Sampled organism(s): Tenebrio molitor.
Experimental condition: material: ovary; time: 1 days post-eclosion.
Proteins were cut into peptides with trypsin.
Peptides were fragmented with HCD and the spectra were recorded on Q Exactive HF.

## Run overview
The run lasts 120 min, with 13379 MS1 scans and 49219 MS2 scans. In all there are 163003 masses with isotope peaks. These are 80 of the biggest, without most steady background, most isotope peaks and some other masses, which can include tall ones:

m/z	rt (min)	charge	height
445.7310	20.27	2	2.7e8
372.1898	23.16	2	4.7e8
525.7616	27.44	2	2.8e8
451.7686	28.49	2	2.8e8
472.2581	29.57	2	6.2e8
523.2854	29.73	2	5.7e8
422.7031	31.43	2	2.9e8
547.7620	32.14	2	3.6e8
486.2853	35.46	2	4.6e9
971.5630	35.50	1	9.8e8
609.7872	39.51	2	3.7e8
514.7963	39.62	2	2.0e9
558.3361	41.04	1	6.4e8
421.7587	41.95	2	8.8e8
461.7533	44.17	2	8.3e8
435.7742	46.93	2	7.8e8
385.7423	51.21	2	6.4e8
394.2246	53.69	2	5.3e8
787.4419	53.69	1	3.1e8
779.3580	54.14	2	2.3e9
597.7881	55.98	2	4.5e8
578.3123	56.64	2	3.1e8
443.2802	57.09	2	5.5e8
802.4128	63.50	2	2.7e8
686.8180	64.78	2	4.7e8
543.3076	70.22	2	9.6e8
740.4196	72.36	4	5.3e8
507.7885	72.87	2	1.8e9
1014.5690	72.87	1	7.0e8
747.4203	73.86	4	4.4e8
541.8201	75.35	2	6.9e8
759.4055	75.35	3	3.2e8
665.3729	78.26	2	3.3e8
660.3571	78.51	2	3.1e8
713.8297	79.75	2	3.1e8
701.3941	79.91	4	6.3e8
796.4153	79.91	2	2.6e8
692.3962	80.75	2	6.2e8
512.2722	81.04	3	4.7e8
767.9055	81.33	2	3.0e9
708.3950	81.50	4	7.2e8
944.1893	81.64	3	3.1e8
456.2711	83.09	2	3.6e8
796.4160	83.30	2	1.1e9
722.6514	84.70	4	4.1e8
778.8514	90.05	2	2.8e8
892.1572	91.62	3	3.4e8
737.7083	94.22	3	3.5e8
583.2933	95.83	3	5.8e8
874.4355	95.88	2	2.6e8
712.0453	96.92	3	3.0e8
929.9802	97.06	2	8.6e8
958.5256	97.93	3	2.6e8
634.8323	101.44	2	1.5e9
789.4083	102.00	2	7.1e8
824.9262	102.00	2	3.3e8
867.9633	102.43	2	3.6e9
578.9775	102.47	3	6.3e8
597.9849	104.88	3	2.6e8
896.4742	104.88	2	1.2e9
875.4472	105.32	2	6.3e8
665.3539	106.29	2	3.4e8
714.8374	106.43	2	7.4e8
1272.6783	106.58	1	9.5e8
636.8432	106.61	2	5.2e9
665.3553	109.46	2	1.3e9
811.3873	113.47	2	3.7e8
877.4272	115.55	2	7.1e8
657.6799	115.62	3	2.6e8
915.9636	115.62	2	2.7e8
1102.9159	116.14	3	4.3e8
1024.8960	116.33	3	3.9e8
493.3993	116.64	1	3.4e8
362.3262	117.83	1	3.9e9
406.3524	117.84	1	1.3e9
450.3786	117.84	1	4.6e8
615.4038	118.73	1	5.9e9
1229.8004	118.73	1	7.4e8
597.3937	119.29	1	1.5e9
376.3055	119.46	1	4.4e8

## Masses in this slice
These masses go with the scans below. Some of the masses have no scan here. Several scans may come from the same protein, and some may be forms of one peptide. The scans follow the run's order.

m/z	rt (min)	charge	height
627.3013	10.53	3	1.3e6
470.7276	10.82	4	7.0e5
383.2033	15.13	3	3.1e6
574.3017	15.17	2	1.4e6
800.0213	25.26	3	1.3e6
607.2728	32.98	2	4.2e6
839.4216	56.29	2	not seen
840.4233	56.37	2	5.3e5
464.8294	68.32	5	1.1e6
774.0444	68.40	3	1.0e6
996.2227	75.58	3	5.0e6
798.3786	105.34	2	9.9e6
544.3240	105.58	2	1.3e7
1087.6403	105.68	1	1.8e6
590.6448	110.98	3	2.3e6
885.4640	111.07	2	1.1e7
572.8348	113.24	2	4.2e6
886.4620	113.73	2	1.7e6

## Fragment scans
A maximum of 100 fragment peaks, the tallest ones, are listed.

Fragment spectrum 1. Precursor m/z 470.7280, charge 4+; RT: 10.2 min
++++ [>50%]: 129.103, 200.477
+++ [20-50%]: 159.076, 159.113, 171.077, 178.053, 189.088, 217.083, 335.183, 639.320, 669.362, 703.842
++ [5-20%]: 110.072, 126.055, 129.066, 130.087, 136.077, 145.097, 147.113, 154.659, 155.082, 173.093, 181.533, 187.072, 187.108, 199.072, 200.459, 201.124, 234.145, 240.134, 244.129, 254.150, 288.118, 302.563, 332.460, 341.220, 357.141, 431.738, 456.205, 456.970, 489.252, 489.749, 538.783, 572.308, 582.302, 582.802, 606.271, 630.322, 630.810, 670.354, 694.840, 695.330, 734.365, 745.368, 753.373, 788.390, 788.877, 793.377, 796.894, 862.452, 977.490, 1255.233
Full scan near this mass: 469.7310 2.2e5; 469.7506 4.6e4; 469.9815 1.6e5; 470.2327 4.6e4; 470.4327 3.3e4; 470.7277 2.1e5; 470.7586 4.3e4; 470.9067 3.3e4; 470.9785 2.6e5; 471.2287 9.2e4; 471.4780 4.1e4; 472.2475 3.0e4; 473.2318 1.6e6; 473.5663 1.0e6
Annotated peaks: 129.103 is y1-H2O; 703.842 is y12++; 217.083 is b2; 189.088 is a2; 639.320 is y11++; 753.373 is y13++; 695.330 is y12-NH3++; 582.802 is y10++ isotope; 977.490 is y8; 357.141 is b4-H2O; 582.302 is y10++; 288.118 is b3; 734.365 is y6; 147.113 is y1; 862.452 is y7; 234.145 is y2; 606.271 is y5; 694.840 is y12-H2O++; 630.322 is y11-H2O++; 630.810 is y11-NH3++; 431.738 is y7++; 489.252 is y8++; 199.072 is b2-H2O; 538.783 is y9++; 788.390 is y14-NH3++; 796.894 is y14++; 130.087 is y1-NH3; 456.205 is b5-H2O
Putative peptide: TDASVENSVDKKEENSK - 99%
Source protein: Moesin/ezrin/radixin homolog 1 (GEV33_008956, A0A8J6LA58)

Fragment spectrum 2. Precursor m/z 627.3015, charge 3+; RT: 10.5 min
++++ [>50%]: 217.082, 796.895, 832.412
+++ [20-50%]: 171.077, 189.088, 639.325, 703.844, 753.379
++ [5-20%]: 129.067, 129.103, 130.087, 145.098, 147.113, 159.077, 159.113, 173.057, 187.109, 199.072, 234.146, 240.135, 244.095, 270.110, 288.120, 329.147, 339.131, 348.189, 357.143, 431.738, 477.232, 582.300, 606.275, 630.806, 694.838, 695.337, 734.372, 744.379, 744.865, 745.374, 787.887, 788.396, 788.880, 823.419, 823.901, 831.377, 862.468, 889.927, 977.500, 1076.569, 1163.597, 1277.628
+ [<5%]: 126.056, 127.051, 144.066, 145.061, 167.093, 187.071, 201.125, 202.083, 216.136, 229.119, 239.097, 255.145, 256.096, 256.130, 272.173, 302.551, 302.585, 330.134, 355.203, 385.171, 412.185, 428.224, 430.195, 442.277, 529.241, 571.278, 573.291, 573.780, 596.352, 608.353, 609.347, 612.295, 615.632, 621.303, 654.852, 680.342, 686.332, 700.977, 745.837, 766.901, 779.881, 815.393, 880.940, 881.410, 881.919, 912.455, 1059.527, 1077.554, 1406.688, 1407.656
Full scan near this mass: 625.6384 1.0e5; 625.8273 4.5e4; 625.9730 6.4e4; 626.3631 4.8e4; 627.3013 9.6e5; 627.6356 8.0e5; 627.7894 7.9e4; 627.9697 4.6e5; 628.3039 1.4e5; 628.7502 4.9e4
The same neutral mass as scan 1, at another charge and at about the same time. Shared peaks include scan 1's y7, y7++, y8, y10++, y11++, y12++, y13++ and y14++.
Annotated peaks: 217.082 is b2; 832.412 is y15++; 796.895 is y14++; 189.088 is a2; 703.844 is y12++; 753.379 is y13++; 639.325 is y11++; 288.120 is b3; 889.927 is y16++; 823.901 is y15-NH3++; 695.337 is y12-NH3++; 977.500 is y8; 862.468 is y7; 694.838 is y12-H2O++; 129.103 is y1-H2O; 159.113 is int. SV-CO; 734.372 is y6; 357.143 is b4-H2O; 788.396 is y14-H2O++ isotope; 1277.628 is y11; 606.275 is y5; 348.189 is y3; 159.077 is int. AS; 234.146 is y2; 1163.597 is y10; 270.110 is b3-H2O; 187.109 is int. SV; 787.887 is y14-H2O++; 431.738 is y7++; 477.232 is y4; 1076.569 is y9; 147.113 is y1; 744.379 is y13-H2O++; 244.095 is int. EN; 744.865 is y13-NH3++; 130.087 is y1-NH3; 582.300 is y10++; 199.072 is b2-H2O; 630.806 is y11-NH3++; 1059.527 is y9-NH3; 216.136 is y2-H2O; 621.303 is parent-H2O+++; 881.919 is y16-NH3++ isotope; 1406.688 is y12; 430.195 is int. SVEN; 229.119 is int. VE; 573.291 is y10-H2O++; 187.071 is int. DA; 881.410 is y16-NH3++; 201.125 is int. VE-CO; 202.083 is int. NS
Putative peptide: TDASVENSVDKKEENSK - 99%
Source protein: Moesin/ezrin/radixin homolog 1 (GEV33_008956, A0A8J6LA58)

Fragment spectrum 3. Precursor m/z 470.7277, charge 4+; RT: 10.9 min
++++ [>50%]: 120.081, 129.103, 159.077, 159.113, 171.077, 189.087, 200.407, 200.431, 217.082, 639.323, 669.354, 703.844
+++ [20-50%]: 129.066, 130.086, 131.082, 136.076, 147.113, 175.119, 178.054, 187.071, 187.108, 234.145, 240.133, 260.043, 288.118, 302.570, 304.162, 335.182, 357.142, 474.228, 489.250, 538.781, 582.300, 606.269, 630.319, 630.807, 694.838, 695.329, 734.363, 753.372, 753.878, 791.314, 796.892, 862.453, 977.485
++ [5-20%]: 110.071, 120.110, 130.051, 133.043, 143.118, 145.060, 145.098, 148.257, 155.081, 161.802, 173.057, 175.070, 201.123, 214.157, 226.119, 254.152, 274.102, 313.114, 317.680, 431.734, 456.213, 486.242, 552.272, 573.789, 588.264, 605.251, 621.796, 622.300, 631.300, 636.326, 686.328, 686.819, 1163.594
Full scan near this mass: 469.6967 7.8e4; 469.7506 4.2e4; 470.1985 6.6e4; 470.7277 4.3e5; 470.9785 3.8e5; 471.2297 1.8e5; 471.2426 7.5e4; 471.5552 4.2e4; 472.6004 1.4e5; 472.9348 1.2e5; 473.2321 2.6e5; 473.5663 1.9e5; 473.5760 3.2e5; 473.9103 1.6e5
Same neutral mass as scan 2, at another charge and at about the same time. Recurring here: that scan's y7++, y8, y10, y10++, y11++, y12++, y13++ and y14++.
Annotated peaks: 129.103 is y1-H2O; 217.082 is b2; 703.844 is y12++; 639.323 is y11++; 189.087 is a2; 694.838 is y12-H2O++; 695.329 is y12-NH3++; 582.300 is y10++; 753.878 is y13++ isotope; 753.372 is y13++; 474.228 is b5; 147.113 is y1; 357.142 is b4-H2O; 734.363 is y6; 630.807 is y11-NH3++; 489.250 is y8++; 977.485 is y8; 234.145 is y2; 606.269 is y5; 796.892 is y14++; 862.453 is y7; 288.118 is b3; 630.319 is y11-H2O++; 130.086 is y1-NH3; 538.781 is y9++; 431.734 is y7++; 456.213 is b5-H2O; 573.789 is y10-NH3++; 588.264 is y5-H2O; 1163.594 is y10; 274.102 is int. DAS
Putative peptide: TDASVENSVDKKEENSK - 99%
Source protein: Moesin/ezrin/radixin homolog 1 (GEV33_008956, A0A8J6LA58)

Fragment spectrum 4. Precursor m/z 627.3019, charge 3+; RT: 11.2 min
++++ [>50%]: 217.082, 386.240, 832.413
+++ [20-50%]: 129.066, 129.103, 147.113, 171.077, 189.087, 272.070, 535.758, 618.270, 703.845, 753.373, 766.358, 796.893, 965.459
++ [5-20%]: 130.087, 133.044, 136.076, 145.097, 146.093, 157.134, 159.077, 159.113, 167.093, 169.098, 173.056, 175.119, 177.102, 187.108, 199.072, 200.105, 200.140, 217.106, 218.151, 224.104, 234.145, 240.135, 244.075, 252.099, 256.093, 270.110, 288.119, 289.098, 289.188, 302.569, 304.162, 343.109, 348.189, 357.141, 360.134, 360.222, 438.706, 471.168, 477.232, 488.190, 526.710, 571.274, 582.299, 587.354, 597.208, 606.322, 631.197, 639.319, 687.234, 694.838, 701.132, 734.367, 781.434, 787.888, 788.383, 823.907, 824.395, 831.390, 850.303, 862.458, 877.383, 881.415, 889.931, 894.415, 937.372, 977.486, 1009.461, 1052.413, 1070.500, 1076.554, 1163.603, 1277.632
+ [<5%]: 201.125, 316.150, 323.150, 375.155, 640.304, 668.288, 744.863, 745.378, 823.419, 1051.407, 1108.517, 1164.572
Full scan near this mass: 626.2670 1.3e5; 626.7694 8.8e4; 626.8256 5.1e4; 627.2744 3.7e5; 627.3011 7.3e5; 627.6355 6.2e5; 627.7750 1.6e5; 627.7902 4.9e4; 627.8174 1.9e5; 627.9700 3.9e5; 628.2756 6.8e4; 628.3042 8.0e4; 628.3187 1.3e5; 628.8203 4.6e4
The same neutral mass as scan 1, in a different charge state. The peaks in common include that scan's y6, y7, y8, y10++, y11++, y12++, y13++ and y14++.
Annotated peaks: 217.082 is b2; 386.240 is int. KKE; 832.413 is y15++; 189.087 is a2; 796.893 is y14++; 753.373 is y13++; 129.103 is y1-H2O; 703.845 is y12++; 147.113 is y1; 823.907 is y15-NH3++; 889.931 is y16++; 694.838 is y12-H2O++; 288.119 is b3; 788.383 is y14-NH3++; 977.486 is y8; 734.367 is y6; 639.319 is y11++; 862.458 is y7; 234.145 is y2; 582.299 is y10++; 130.087 is y1-NH3; 477.232 is y4; 159.113 is int. SV-CO; 348.189 is y3; 357.141 is b4-H2O; 1163.603 is y10; 187.108 is int. SV; 1076.554 is y9; 881.415 is y16-NH3++; 1277.632 is y11; 159.077 is int. AS; 787.888 is y14-H2O++; 199.072 is b2-H2O; 270.110 is b3-H2O; 169.098 is int. SV-H2O; 375.155 is b4; 316.150 is int. SVE; 823.419 is y15-H2O++; 744.863 is y13-NH3++
Putative peptide: TDASVENSVDKKEENSK - 99%
Source protein: Moesin/ezrin/radixin homolog 1 (GEV33_008956, A0A8J6LA58)

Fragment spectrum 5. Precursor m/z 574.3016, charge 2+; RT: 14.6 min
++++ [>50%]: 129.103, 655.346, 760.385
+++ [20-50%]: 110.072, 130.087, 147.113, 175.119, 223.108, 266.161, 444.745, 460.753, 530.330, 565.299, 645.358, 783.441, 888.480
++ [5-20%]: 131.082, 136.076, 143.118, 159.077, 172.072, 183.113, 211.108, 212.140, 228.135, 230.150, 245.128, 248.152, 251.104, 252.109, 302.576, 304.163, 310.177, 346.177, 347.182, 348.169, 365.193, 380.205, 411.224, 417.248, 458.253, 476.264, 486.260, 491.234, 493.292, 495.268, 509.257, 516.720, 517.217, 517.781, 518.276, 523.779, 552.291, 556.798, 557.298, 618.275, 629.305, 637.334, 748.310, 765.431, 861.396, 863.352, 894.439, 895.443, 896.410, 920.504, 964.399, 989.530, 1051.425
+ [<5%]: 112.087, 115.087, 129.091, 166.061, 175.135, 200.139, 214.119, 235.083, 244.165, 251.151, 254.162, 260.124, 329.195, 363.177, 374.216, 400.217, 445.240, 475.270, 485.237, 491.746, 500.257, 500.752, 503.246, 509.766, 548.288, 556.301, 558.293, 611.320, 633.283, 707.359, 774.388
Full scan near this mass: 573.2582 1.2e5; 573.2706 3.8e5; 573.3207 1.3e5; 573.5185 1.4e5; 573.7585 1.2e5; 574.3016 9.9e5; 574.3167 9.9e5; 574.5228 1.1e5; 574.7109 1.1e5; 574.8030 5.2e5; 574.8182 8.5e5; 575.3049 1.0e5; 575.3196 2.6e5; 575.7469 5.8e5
Annotated peaks: 760.385 is y6; 175.119 is y1; 888.480 is y7; 645.358 is y5; 530.330 is y4; 444.745 is y7++; 565.299 is parent-H2O++; 523.779 is y9++; 159.077 is b2; 495.268 is y8++; 486.260 is y8-H2O++; 417.248 is y3; 304.163 is y2; 131.082 is a2; 989.530 is y8; 618.275 is b6; 485.237 is b5-H2O; 503.246 is b5; 260.124 is b3; 400.217 is y3-NH3; 112.087 is Imm-R-NH3
Putative peptide: TGTKDDIIER - 99%
Source protein: Moesin/ezrin/radixin homolog 1 (GEV33_008956, A0A8J6LA58)
Probable co-eluting peptide: LNHKPFTYK, 2+, precursor 574.32. Ions: 147.113 is y1; 228.135 is b2; 310.177 is y2; 365.193 is b3; 411.224 is y3; 493.292 is b4; 558.293 is y4; 655.346 is y5; 783.441 is y6; 920.504 is y7

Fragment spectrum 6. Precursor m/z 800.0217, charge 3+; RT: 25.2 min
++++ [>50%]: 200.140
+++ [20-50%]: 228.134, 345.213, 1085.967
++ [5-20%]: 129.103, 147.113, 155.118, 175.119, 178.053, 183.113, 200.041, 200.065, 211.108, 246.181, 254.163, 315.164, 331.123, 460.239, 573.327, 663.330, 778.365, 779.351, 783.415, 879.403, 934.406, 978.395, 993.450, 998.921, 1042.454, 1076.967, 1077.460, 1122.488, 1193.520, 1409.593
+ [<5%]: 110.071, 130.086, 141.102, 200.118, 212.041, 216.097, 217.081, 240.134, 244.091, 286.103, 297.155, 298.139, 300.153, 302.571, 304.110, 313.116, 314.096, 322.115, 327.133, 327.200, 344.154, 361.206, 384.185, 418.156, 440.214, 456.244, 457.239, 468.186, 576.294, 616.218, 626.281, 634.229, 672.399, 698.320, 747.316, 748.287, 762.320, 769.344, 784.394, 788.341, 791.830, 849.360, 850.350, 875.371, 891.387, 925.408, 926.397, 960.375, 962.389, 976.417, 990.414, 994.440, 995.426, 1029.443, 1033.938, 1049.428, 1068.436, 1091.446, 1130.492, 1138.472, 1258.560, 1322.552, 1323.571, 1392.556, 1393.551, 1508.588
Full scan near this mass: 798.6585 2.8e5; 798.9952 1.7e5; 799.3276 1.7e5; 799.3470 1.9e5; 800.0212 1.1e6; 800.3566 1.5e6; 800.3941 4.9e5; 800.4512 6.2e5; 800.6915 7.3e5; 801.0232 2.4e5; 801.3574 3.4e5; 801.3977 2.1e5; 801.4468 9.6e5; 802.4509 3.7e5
Annotated peaks: 200.140 is a2; 228.134 is b2; 1085.967 is y20++; 246.181 is y2; 663.330 is y6; 129.103 is y1-H2O; 993.450 is y9; 1409.593 is y13; 147.113 is y1; 1042.454 is y19++; 778.365 is y7; 1077.460 is y20-NH3++; 879.403 is y8; 934.406 is y17++; 1122.488 is y10; 1076.967 is y20-H2O++; 211.108 is b2-NH3; 331.123 is int. ESN; 1193.520 is y11; 998.921 is y18++; 315.164 is b3; 130.086 is y1-NH3; 361.206 is y3; 576.294 is y5; 244.091 is int. NE; 769.344 is y14++; 1322.552 is y12; 976.417 is y9-NH3; 217.081 is int. SE; 297.155 is b3-H2O; 418.156 is int. SESN; 925.408 is y17-H2O++; 1258.560 is b12-H2O; 286.103 is int. SSE-H2O; 298.139 is b3-NH3; 1393.551 is y13-NH3 isotope; 216.097 is int. NT; 990.414 is y18-NH3++; 1392.556 is y13-NH3; 1068.436 is b20-NH3++; 384.185 is b4-H2O; 304.110 is int. SSE; 313.116 is int. ESN-H2O; 440.214 is y8++; 1033.938 is y19-NH3++
Putative peptide: NLSSESNEKSEAENTDSSQDVK - 99%
Source protein: Moesin/ezrin/radixin homolog 1 (GEV33_008956, A0A8J6LA58)

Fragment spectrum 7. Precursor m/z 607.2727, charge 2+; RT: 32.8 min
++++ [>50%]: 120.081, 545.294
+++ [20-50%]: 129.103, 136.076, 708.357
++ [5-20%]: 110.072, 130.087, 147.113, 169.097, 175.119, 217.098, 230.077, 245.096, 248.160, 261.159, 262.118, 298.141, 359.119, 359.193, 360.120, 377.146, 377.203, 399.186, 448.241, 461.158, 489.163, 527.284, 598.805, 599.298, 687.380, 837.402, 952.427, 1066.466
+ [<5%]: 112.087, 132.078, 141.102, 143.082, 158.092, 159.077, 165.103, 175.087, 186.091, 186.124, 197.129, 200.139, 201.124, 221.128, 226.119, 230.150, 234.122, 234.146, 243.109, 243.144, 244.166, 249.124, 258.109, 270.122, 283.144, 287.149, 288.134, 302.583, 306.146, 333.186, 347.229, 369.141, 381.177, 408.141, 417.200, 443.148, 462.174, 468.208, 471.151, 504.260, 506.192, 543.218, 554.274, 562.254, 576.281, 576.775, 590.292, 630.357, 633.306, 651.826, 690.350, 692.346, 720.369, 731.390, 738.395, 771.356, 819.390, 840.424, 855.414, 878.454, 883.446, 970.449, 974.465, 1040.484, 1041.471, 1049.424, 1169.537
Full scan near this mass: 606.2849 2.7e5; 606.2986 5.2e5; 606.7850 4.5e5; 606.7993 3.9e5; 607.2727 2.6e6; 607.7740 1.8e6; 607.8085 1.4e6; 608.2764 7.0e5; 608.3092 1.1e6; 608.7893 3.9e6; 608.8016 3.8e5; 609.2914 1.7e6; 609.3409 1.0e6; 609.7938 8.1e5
Annotated peaks: 120.081 is Imm-F; 545.294 is y5; 129.103 is y1-H2O; 136.076 is Imm-Y; 708.357 is y6; 952.427 is y8; 248.160 is y2; 298.141 is int. PAE; 147.113 is y1; 262.118 is b2; 837.402 is y7; 399.186 is int. PAET; 169.097 is int. PA; 359.193 is y3-H2O; 130.087 is y1-NH3; 377.146 is b3; 360.120 is b3-NH3; 1066.466 is y9; 527.284 is y5-H2O; 230.077 is int. ND; 359.119 is int. NDE; 448.241 is y4; 377.203 is y3; 489.163 is b4-NH3; 234.122 is a2; 819.390 is y7-H2O; 141.102 is int. PA-CO; 468.208 is y8-NH3++; 690.350 is y6-H2O; 230.150 is y2-H2O; 1049.424 is b9-H2O; 408.141 is int. DEY; 506.192 is b4
Putative peptide: FNDEYPAETK - 99%
Source protein: Moesin/ezrin/radixin homolog 1 (GEV33_008956, A0A8J6LA58)

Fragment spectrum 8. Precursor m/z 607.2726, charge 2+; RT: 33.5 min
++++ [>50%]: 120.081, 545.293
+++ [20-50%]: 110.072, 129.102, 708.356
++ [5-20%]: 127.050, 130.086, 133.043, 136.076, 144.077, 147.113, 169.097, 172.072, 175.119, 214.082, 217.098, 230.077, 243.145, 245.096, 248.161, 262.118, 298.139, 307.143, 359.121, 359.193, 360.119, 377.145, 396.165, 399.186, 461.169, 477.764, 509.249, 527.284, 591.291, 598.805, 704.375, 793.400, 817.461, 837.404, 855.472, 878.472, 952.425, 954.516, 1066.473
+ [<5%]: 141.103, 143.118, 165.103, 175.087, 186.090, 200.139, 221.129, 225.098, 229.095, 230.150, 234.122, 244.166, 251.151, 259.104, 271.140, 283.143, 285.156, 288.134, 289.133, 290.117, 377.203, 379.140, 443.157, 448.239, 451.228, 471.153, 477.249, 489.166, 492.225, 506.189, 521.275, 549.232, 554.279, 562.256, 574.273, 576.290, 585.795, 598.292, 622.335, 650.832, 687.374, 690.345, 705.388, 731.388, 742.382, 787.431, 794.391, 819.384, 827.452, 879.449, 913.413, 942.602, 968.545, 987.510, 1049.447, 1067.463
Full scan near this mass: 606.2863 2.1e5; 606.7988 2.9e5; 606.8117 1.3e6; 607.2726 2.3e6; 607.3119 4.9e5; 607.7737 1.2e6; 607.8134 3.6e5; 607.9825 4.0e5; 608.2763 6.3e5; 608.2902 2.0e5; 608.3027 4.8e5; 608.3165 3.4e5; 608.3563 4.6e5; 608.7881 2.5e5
Same precursor as scan 7. The peaks in common include scan 7's y2, y3, y4, y5, y6, y7, y8 and y9.
Annotated peaks: 120.081 is Imm-F; 545.293 is y5; 129.102 is y1-H2O; 708.356 is y6; 147.113 is y1; 136.076 is Imm-Y; 248.161 is y2; 952.425 is y8; 298.139 is int. PAE; 262.118 is b2; 130.086 is y1-NH3; 399.186 is int. PAET; 359.193 is y3-H2O; 1066.473 is y9; 377.145 is b3; 360.119 is b3-NH3; 527.284 is y5-H2O; 169.097 is int. PA; 837.404 is y7; 230.077 is int. ND; 359.121 is int. NDE; 377.203 is y3; 448.239 is y4; 819.384 is y7-H2O; 234.122 is a2; 489.166 is b4-NH3; 1049.447 is y9-NH3; 230.150 is y2-H2O; 690.345 is y6-H2O; 141.103 is int. PA-CO; 506.189 is b4
Putative peptide: FNDEYPAETK - 99%
Source protein: Moesin/ezrin/radixin homolog 1 (GEV33_008956, A0A8J6LA58)

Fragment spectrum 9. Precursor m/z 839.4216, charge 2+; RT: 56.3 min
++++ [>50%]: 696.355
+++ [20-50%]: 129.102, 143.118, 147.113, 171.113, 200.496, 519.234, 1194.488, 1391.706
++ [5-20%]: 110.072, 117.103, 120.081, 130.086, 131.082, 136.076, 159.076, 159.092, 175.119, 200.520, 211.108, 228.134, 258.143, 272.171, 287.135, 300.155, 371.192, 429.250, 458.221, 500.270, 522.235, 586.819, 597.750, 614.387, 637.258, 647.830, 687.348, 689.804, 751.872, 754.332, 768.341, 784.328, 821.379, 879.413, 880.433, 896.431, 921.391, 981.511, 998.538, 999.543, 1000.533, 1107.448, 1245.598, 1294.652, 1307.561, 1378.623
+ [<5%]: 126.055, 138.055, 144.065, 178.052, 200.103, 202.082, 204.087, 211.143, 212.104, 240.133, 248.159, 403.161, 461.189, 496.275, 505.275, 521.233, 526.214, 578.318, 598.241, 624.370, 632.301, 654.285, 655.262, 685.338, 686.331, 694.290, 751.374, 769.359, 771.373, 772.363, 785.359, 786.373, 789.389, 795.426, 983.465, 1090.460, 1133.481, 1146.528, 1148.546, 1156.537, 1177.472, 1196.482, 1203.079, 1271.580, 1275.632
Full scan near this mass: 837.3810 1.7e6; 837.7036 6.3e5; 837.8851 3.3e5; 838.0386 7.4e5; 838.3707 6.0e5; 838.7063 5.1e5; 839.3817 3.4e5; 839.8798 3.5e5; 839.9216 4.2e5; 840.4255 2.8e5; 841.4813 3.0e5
Annotated peaks: 696.355 is y12++; 1391.706 is y12; 129.102 is y1-H2O; 147.113 is y1; 647.830 is y11++; 159.076 is b2; 1294.652 is y11; 136.076 is Imm-Y; 751.872 is y13-NH3++; 131.082 is a2; 130.086 is y1-NH3; 687.348 is y12-H2O++; 287.135 is b3; 496.275 is y4; 526.214 is int. PPTDD; 624.370 is y5; 751.374 is y13-H2O++
Putative peptide: SAQPPTDDEIKSYVK - 95%
Source protein: Moesin/ezrin/radixin homolog 1 (GEV33_008956, A0A8J6LA58)

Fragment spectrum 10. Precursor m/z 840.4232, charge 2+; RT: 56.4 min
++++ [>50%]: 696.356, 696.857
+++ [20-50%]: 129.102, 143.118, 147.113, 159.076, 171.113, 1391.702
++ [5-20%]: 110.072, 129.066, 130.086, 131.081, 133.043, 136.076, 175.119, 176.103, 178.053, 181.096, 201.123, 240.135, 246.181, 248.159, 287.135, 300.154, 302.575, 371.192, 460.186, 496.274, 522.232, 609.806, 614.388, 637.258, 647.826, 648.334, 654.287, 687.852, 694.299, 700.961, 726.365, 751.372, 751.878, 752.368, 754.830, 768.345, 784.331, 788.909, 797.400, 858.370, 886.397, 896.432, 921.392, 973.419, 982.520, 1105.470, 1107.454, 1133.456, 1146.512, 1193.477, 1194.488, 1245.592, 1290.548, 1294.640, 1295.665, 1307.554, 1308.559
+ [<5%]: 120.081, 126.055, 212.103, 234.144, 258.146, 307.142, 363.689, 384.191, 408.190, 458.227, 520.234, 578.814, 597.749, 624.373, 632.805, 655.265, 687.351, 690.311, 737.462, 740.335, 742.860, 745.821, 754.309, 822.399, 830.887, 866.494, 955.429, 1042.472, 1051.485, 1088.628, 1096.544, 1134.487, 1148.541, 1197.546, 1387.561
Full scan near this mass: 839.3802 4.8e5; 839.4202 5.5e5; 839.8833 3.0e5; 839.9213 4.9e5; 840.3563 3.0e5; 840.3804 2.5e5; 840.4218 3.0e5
Annotated peaks: 696.857 is y12++ isotope; 696.356 is y12++; 1391.702 is y12; 129.102 is y1-H2O; 147.113 is y1; 159.076 is b2; 136.076 is Imm-Y; 131.081 is a2; 1294.640 is y11; 647.826 is y11++; 130.086 is y1-NH3; 687.852 is y12-NH3++; 751.878 is y13-NH3++; 287.135 is b3; 246.181 is y2; 496.274 is y4; 751.372 is y13-H2O++; 687.351 is y12-H2O++; 624.373 is y5; 737.462 is y6; 1096.544 is y9; 384.191 is b4; 866.494 is y7
Putative peptide: SAQPPTDDEIKSYVK picked at isotope +2 - 99%
Source protein: Moesin/ezrin/radixin homolog 1 (GEV33_008956, A0A8J6LA58)

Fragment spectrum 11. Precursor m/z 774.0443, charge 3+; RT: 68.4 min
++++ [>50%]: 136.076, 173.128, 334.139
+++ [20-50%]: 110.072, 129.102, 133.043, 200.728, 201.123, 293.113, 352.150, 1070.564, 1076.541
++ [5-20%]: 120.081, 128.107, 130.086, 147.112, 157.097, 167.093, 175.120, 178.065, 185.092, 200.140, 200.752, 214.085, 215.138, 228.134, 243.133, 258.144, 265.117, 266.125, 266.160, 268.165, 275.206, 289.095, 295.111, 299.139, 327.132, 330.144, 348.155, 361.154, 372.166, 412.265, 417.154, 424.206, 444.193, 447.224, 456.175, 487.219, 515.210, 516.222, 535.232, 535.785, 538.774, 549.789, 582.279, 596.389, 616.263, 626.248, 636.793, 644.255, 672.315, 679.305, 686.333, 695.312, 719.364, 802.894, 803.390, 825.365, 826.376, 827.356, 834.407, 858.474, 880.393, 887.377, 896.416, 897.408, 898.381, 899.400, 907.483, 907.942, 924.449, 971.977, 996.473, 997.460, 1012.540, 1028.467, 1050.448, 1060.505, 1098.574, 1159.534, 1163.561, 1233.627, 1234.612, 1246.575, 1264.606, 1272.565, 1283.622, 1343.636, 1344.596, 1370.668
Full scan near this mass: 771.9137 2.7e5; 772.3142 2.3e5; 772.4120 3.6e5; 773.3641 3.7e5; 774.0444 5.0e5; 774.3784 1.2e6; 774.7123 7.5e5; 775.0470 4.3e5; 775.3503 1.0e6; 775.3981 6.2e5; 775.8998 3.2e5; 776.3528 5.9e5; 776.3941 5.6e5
Annotated peaks: 173.128 is a2; 136.076 is Imm-Y; 1070.564 is y9; 129.102 is y1-H2O; 110.072 is Imm-H; 133.043 is Imm-C(cam); 201.123 is b2; 147.112 is y1; 1060.505 is y17++; 120.081 is Imm-F; 1233.627 is y10; 130.086 is y1-NH3; 417.154 is int. C[Carbamidomethyl]QQ; 372.166 is int. YAH; 412.265 is y3; 858.474 is y7; 803.390 is y13++ isotope; 596.389 is y5; 516.222 is int. VC[Carbamidomethyl]QQ; 1370.668 is y11; 275.206 is y2; 802.894 is y13++; 907.942 is y15-NH3++; 535.232 is int. YAHY; 535.785 is y9++; 361.154 is b3; 447.224 is int. FDLA; 971.977 is y16-NH3++
Putative peptide: TVC[Carbamidomethyl]QQVYAHYPDFDLAHKK - 99%
Source protein: Moesin/ezrin/radixin homolog 1 (GEV33_008956, A0A8J6LA58)

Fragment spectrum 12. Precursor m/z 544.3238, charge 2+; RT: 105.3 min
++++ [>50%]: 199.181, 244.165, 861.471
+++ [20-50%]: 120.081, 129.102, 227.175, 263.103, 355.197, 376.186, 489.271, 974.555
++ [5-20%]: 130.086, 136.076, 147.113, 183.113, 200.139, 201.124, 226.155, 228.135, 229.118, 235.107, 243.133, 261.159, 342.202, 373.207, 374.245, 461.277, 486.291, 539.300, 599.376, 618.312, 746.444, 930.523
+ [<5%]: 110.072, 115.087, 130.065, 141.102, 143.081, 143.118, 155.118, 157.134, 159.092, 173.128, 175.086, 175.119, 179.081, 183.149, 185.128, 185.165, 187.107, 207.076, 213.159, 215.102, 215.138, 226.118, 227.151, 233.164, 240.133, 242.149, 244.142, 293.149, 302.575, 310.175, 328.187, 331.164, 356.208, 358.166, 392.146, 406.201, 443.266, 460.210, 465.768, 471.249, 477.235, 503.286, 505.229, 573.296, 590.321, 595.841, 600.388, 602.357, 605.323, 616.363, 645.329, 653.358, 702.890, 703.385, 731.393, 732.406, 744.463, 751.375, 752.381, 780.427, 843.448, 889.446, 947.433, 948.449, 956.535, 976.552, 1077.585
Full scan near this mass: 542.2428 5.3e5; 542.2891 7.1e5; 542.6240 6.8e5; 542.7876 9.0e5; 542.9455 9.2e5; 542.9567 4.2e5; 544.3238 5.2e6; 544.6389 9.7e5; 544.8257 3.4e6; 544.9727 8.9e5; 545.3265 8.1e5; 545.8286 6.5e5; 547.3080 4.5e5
Annotated peaks: 199.181 is a2; 244.165 is y2; 861.471 is y7; 376.186 is int. LDF; 355.197 is y3-H2O; 227.175 is b2; 120.081 is Imm-F; 129.102 is y1-H2O; 489.271 is b4; 974.555 is y8; 263.103 is int. DF; 746.444 is y6; 147.113 is y1; 486.291 is y4; 342.202 is b3; 226.155 is y2-H2O; 599.376 is y5; 201.124 is int. LD-CO; 373.207 is y3; 261.159 is int. FL; 229.118 is int. LD; 243.133 is int. LE; 235.107 is int. DF-CO; 130.086 is y1-NH3; 374.245 is int. FLL; 461.277 is a4; 233.164 is int. FL-CO; 503.286 is int. FLLE; 602.357 is b5; 215.138 is int. LE-CO
Putative peptide: ILDFLLEPK - 99%
Source protein: Moesin/ezrin/radixin homolog 1 (GEV33_008956, A0A8J6LA58)

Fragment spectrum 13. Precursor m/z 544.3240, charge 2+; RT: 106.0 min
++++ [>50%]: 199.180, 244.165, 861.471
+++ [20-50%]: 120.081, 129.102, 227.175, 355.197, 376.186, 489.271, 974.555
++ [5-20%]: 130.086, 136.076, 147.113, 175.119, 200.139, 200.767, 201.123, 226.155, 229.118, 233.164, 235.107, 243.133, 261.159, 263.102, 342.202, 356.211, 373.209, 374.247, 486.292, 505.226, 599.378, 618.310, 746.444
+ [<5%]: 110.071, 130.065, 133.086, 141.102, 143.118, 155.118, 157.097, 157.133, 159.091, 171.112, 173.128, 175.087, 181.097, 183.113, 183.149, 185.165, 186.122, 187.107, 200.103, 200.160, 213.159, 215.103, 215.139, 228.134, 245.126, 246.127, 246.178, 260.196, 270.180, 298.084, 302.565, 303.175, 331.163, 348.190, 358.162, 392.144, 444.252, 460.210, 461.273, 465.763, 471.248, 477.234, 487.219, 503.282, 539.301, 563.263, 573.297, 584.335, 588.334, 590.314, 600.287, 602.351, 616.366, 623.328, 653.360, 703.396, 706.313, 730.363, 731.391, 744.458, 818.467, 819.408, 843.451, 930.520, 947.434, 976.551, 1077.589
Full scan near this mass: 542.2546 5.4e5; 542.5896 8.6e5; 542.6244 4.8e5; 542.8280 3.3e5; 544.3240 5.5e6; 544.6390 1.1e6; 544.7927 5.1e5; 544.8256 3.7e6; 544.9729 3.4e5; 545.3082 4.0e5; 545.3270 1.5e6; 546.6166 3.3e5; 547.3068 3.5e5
The same precursor as scan 12. Shared peaks include scan 12's y1, y2, y3, y4, y5, y6, y7 and y8.
Annotated peaks: 199.180 is a2; 244.165 is y2; 861.471 is y7; 376.186 is int. LDF; 355.197 is y3-H2O; 227.175 is b2; 129.102 is y1-H2O; 974.555 is y8; 489.271 is b4; 120.081 is Imm-F; 263.102 is int. DF; 746.444 is y6; 147.113 is y1; 342.202 is b3; 226.155 is y2-H2O; 486.292 is y4; 599.378 is y5; 373.209 is y3; 261.159 is int. FL; 201.123 is int. LD-CO; 243.133 is int. LE; 235.107 is int. DF-CO; 130.086 is y1-NH3; 229.118 is int. LD; 233.164 is int. FL-CO; 461.273 is a4; 602.351 is b5; 215.139 is int. LE-CO
Putative peptide: ILDFLLEPK - 99%
Source protein: Moesin/ezrin/radixin homolog 1 (GEV33_008956, A0A8J6LA58)

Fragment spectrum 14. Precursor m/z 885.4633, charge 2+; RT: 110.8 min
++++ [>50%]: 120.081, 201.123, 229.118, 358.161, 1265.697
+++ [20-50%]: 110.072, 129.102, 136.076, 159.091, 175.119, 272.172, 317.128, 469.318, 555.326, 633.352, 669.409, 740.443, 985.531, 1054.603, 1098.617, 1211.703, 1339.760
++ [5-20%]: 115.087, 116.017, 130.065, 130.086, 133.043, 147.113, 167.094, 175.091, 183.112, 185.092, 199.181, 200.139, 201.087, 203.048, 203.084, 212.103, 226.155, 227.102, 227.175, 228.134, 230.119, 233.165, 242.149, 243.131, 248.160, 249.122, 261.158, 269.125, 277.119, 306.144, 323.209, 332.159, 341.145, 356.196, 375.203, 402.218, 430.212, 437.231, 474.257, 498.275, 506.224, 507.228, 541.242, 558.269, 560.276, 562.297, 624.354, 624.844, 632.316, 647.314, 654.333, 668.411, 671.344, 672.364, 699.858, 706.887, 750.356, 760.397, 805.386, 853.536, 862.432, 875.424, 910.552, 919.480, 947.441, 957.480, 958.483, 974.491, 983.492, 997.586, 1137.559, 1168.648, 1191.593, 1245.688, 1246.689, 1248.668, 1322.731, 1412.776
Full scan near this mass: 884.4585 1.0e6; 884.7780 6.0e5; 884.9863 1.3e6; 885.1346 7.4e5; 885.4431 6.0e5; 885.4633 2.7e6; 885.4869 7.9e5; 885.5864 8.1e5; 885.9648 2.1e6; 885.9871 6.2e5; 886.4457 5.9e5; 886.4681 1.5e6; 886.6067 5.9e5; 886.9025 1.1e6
Annotated peaks: 1265.697 is y13; 229.118 is b2; 201.123 is a2; 120.081 is Imm-F; 358.161 is b3; 740.443 is y7; 633.352 is y13++; 272.172 is y2; 669.409 is y6; 175.119 is y1; 1054.603 is y11; 910.552 is y9; 1168.648 is y12; 1248.668 is y13-NH3; 706.887 is y14++; 997.586 is y10; 1412.776 is y14; 269.125 is int. PNG; 242.149 is int. GIA; 624.354 is y13-H2O++; 624.844 is y13-NH3++; 853.536 is y8; 356.196 is int. ALGN
Putative peptide: DIEFPNGSGIALGNIPR - 99%
Source protein: Moesin/ezrin/radixin homolog 1 (GEV33_008956, A0A8J6LA58)
Probable co-eluting peptide: AMNIQIITSEIPSPVR, 2+, precursor 884.99. Ions: 203.084 is b2; 317.128 is b3; 430.212 is b4; 555.326 is y5; 558.269 is b5; 668.411 is y6; 985.531 is y9; 1098.617 is y10; 1211.703 is y11; 1339.760 is y12

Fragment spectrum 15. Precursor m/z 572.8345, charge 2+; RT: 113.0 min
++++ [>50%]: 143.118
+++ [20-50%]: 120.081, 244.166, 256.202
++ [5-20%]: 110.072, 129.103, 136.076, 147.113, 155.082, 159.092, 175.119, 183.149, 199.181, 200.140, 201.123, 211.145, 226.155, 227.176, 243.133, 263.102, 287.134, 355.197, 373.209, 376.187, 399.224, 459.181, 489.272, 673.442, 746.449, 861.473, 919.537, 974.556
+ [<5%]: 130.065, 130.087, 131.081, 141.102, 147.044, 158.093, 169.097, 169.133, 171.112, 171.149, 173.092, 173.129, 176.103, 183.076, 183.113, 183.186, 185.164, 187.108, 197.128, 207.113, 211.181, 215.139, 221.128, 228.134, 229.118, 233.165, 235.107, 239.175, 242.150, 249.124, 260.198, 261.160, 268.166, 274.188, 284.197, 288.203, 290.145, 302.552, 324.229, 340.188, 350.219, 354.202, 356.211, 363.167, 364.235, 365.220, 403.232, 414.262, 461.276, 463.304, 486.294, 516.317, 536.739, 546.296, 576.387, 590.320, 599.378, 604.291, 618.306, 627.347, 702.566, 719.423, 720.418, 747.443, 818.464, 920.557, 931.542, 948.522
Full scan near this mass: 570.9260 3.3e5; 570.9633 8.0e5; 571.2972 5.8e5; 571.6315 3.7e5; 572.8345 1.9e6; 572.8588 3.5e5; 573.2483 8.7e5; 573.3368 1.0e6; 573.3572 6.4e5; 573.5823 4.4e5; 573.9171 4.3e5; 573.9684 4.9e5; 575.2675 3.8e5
Against scan 13, this peptide measures about 57.02 Da heavier. The peaks in common include that scan's y1, y2, y3, y4, y5, y6, y7 and y8. Shifted by that mass: that scan's b2 to 284.197, b3 to 399.224, b4 to 546.296.
Annotated peaks: 143.118 is a1; 244.166 is y2; 256.202 is a2; 120.081 is Imm-F; 861.473 is y7; 376.187 is int. LDF; 199.181 is int. LL-CO; 129.103 is y1-H2O; 355.197 is y3-H2O; 974.556 is y8; 227.176 is int. LL; 373.209 is y3; 489.272 is int. LDFL; 147.113 is y1; 399.224 is b3; 263.102 is int. DF; 226.155 is y2-H2O; 746.449 is y6; 201.123 is int. LD-CO; 243.133 is int. LE; 486.294 is y4; 284.197 is b2; 546.296 is b4; 130.087 is y1-NH3; 599.378 is y5; 235.107 is int. DF-CO; 229.118 is int. LD; 261.160 is int. FL; 215.139 is int. LE-CO; 171.112 is b1; 233.165 is int. FL-CO; 340.188 is int. LEP
Putative peptide: [Carbamidomethyl]-ILDFLLEPK - 90%
Source protein: Moesin/ezrin/radixin homolog 1 (GEV33_008956, A0A8J6LA58)

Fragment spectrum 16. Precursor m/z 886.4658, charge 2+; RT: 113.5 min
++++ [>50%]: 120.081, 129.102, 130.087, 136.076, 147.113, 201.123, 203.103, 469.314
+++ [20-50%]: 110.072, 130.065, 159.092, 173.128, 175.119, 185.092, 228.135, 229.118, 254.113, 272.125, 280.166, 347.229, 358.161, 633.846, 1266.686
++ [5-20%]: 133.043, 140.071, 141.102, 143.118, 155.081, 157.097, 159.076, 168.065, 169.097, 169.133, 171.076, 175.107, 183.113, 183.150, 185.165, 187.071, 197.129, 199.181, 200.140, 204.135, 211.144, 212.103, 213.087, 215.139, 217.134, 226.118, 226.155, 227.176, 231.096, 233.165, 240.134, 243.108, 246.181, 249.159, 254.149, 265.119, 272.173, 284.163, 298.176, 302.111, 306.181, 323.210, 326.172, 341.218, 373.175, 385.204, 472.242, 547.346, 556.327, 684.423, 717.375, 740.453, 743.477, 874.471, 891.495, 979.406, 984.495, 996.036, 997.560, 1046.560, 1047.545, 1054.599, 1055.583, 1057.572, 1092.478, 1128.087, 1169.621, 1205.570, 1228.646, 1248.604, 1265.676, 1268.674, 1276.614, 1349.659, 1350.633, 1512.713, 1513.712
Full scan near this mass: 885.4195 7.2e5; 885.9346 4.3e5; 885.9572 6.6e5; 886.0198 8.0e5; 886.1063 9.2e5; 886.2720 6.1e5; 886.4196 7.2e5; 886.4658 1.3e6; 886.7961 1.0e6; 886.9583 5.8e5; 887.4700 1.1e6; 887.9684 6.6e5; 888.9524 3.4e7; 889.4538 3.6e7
Annotated peaks: 120.081 is Imm-F; 201.123 is a2; 1266.686 is y13; 229.118 is b2; 358.161 is b3; 633.846 is y13++; 175.119 is y1; 272.173 is y2; 740.453 is y7; 1054.599 is y11; 556.327 is y5; 1169.621 is y12; 997.560 is y10
Putative peptide: DIEFPN[Deamidated]GSGIALGNIPR picked at isotope +1 - 75%; alternatively none of these - 25%
Source protein: Moesin/ezrin/radixin homolog 1 (GEV33_008956, A0A8J6LA58), if the peptide is right

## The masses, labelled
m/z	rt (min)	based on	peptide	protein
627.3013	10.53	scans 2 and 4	TDASVENSVDKKEENSK	Moesin/ezrin/radixin homolog 1 (A0A8J6LA58)
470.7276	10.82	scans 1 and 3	TDASVENSVDKKEENSK	Moesin/ezrin/radixin homolog 1 (A0A8J6LA58)
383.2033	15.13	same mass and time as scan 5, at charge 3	TGTKDDIIER	Moesin/ezrin/radixin homolog 1 (A0A8J6LA58)
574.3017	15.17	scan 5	TGTKDDIIER	Moesin/ezrin/radixin homolog 1 (A0A8J6LA58)
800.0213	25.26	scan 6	NLSSESNEKSEAENTDSSQDVK	Moesin/ezrin/radixin homolog 1 (A0A8J6LA58)
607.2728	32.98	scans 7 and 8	FNDEYPAETK	Moesin/ezrin/radixin homolog 1 (A0A8J6LA58)
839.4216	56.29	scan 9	SAQPPTDDEIKSYVK	Moesin/ezrin/radixin homolog 1 (A0A8J6LA58)
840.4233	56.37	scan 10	SAQPPTDDEIKSYVK picked at isotope +2	Moesin/ezrin/radixin homolog 1 (A0A8J6LA58)
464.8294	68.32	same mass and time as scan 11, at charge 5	TVC[Carbamidomethyl]QQVYAHYPDFDLAHKK	Moesin/ezrin/radixin homolog 1 (A0A8J6LA58)
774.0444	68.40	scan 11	TVC[Carbamidomethyl]QQVYAHYPDFDLAHKK	Moesin/ezrin/radixin homolog 1 (A0A8J6LA58)
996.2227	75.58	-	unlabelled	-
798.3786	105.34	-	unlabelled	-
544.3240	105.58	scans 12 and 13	ILDFLLEPK	Moesin/ezrin/radixin homolog 1 (A0A8J6LA58)
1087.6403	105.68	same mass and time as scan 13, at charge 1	ILDFLLEPK	Moesin/ezrin/radixin homolog 1 (A0A8J6LA58)
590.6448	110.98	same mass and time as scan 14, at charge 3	DIEFPNGSGIALGNIPR	Moesin/ezrin/radixin homolog 1 (A0A8J6LA58)
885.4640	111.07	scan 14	DIEFPNGSGIALGNIPR	Moesin/ezrin/radixin homolog 1 (A0A8J6LA58)
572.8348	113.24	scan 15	[Carbamidomethyl]-ILDFLLEPK	Moesin/ezrin/radixin homolog 1 (A0A8J6LA58)
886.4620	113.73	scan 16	DIEFPN[Deamidated]GSGIALGNIPR picked at isotope +1 (uncertain)	Moesin/ezrin/radixin homolog 1 (A0A8J6LA58), if the peptide is right

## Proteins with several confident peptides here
- Scans 1, 2, 3, 4, 5, 6, 7, 8, 9, 10, 11, 12, 13, 14 and 15: 8 peptides of Moesin/ezrin/radixin homolog 1 (GEV33_008956, A0A8J6LA58). These scans cover residues 10-31, 35-51, 143-169, 245-263, 448-462 and 477-495 of its 3252 residues. Scan 16 may belong here too.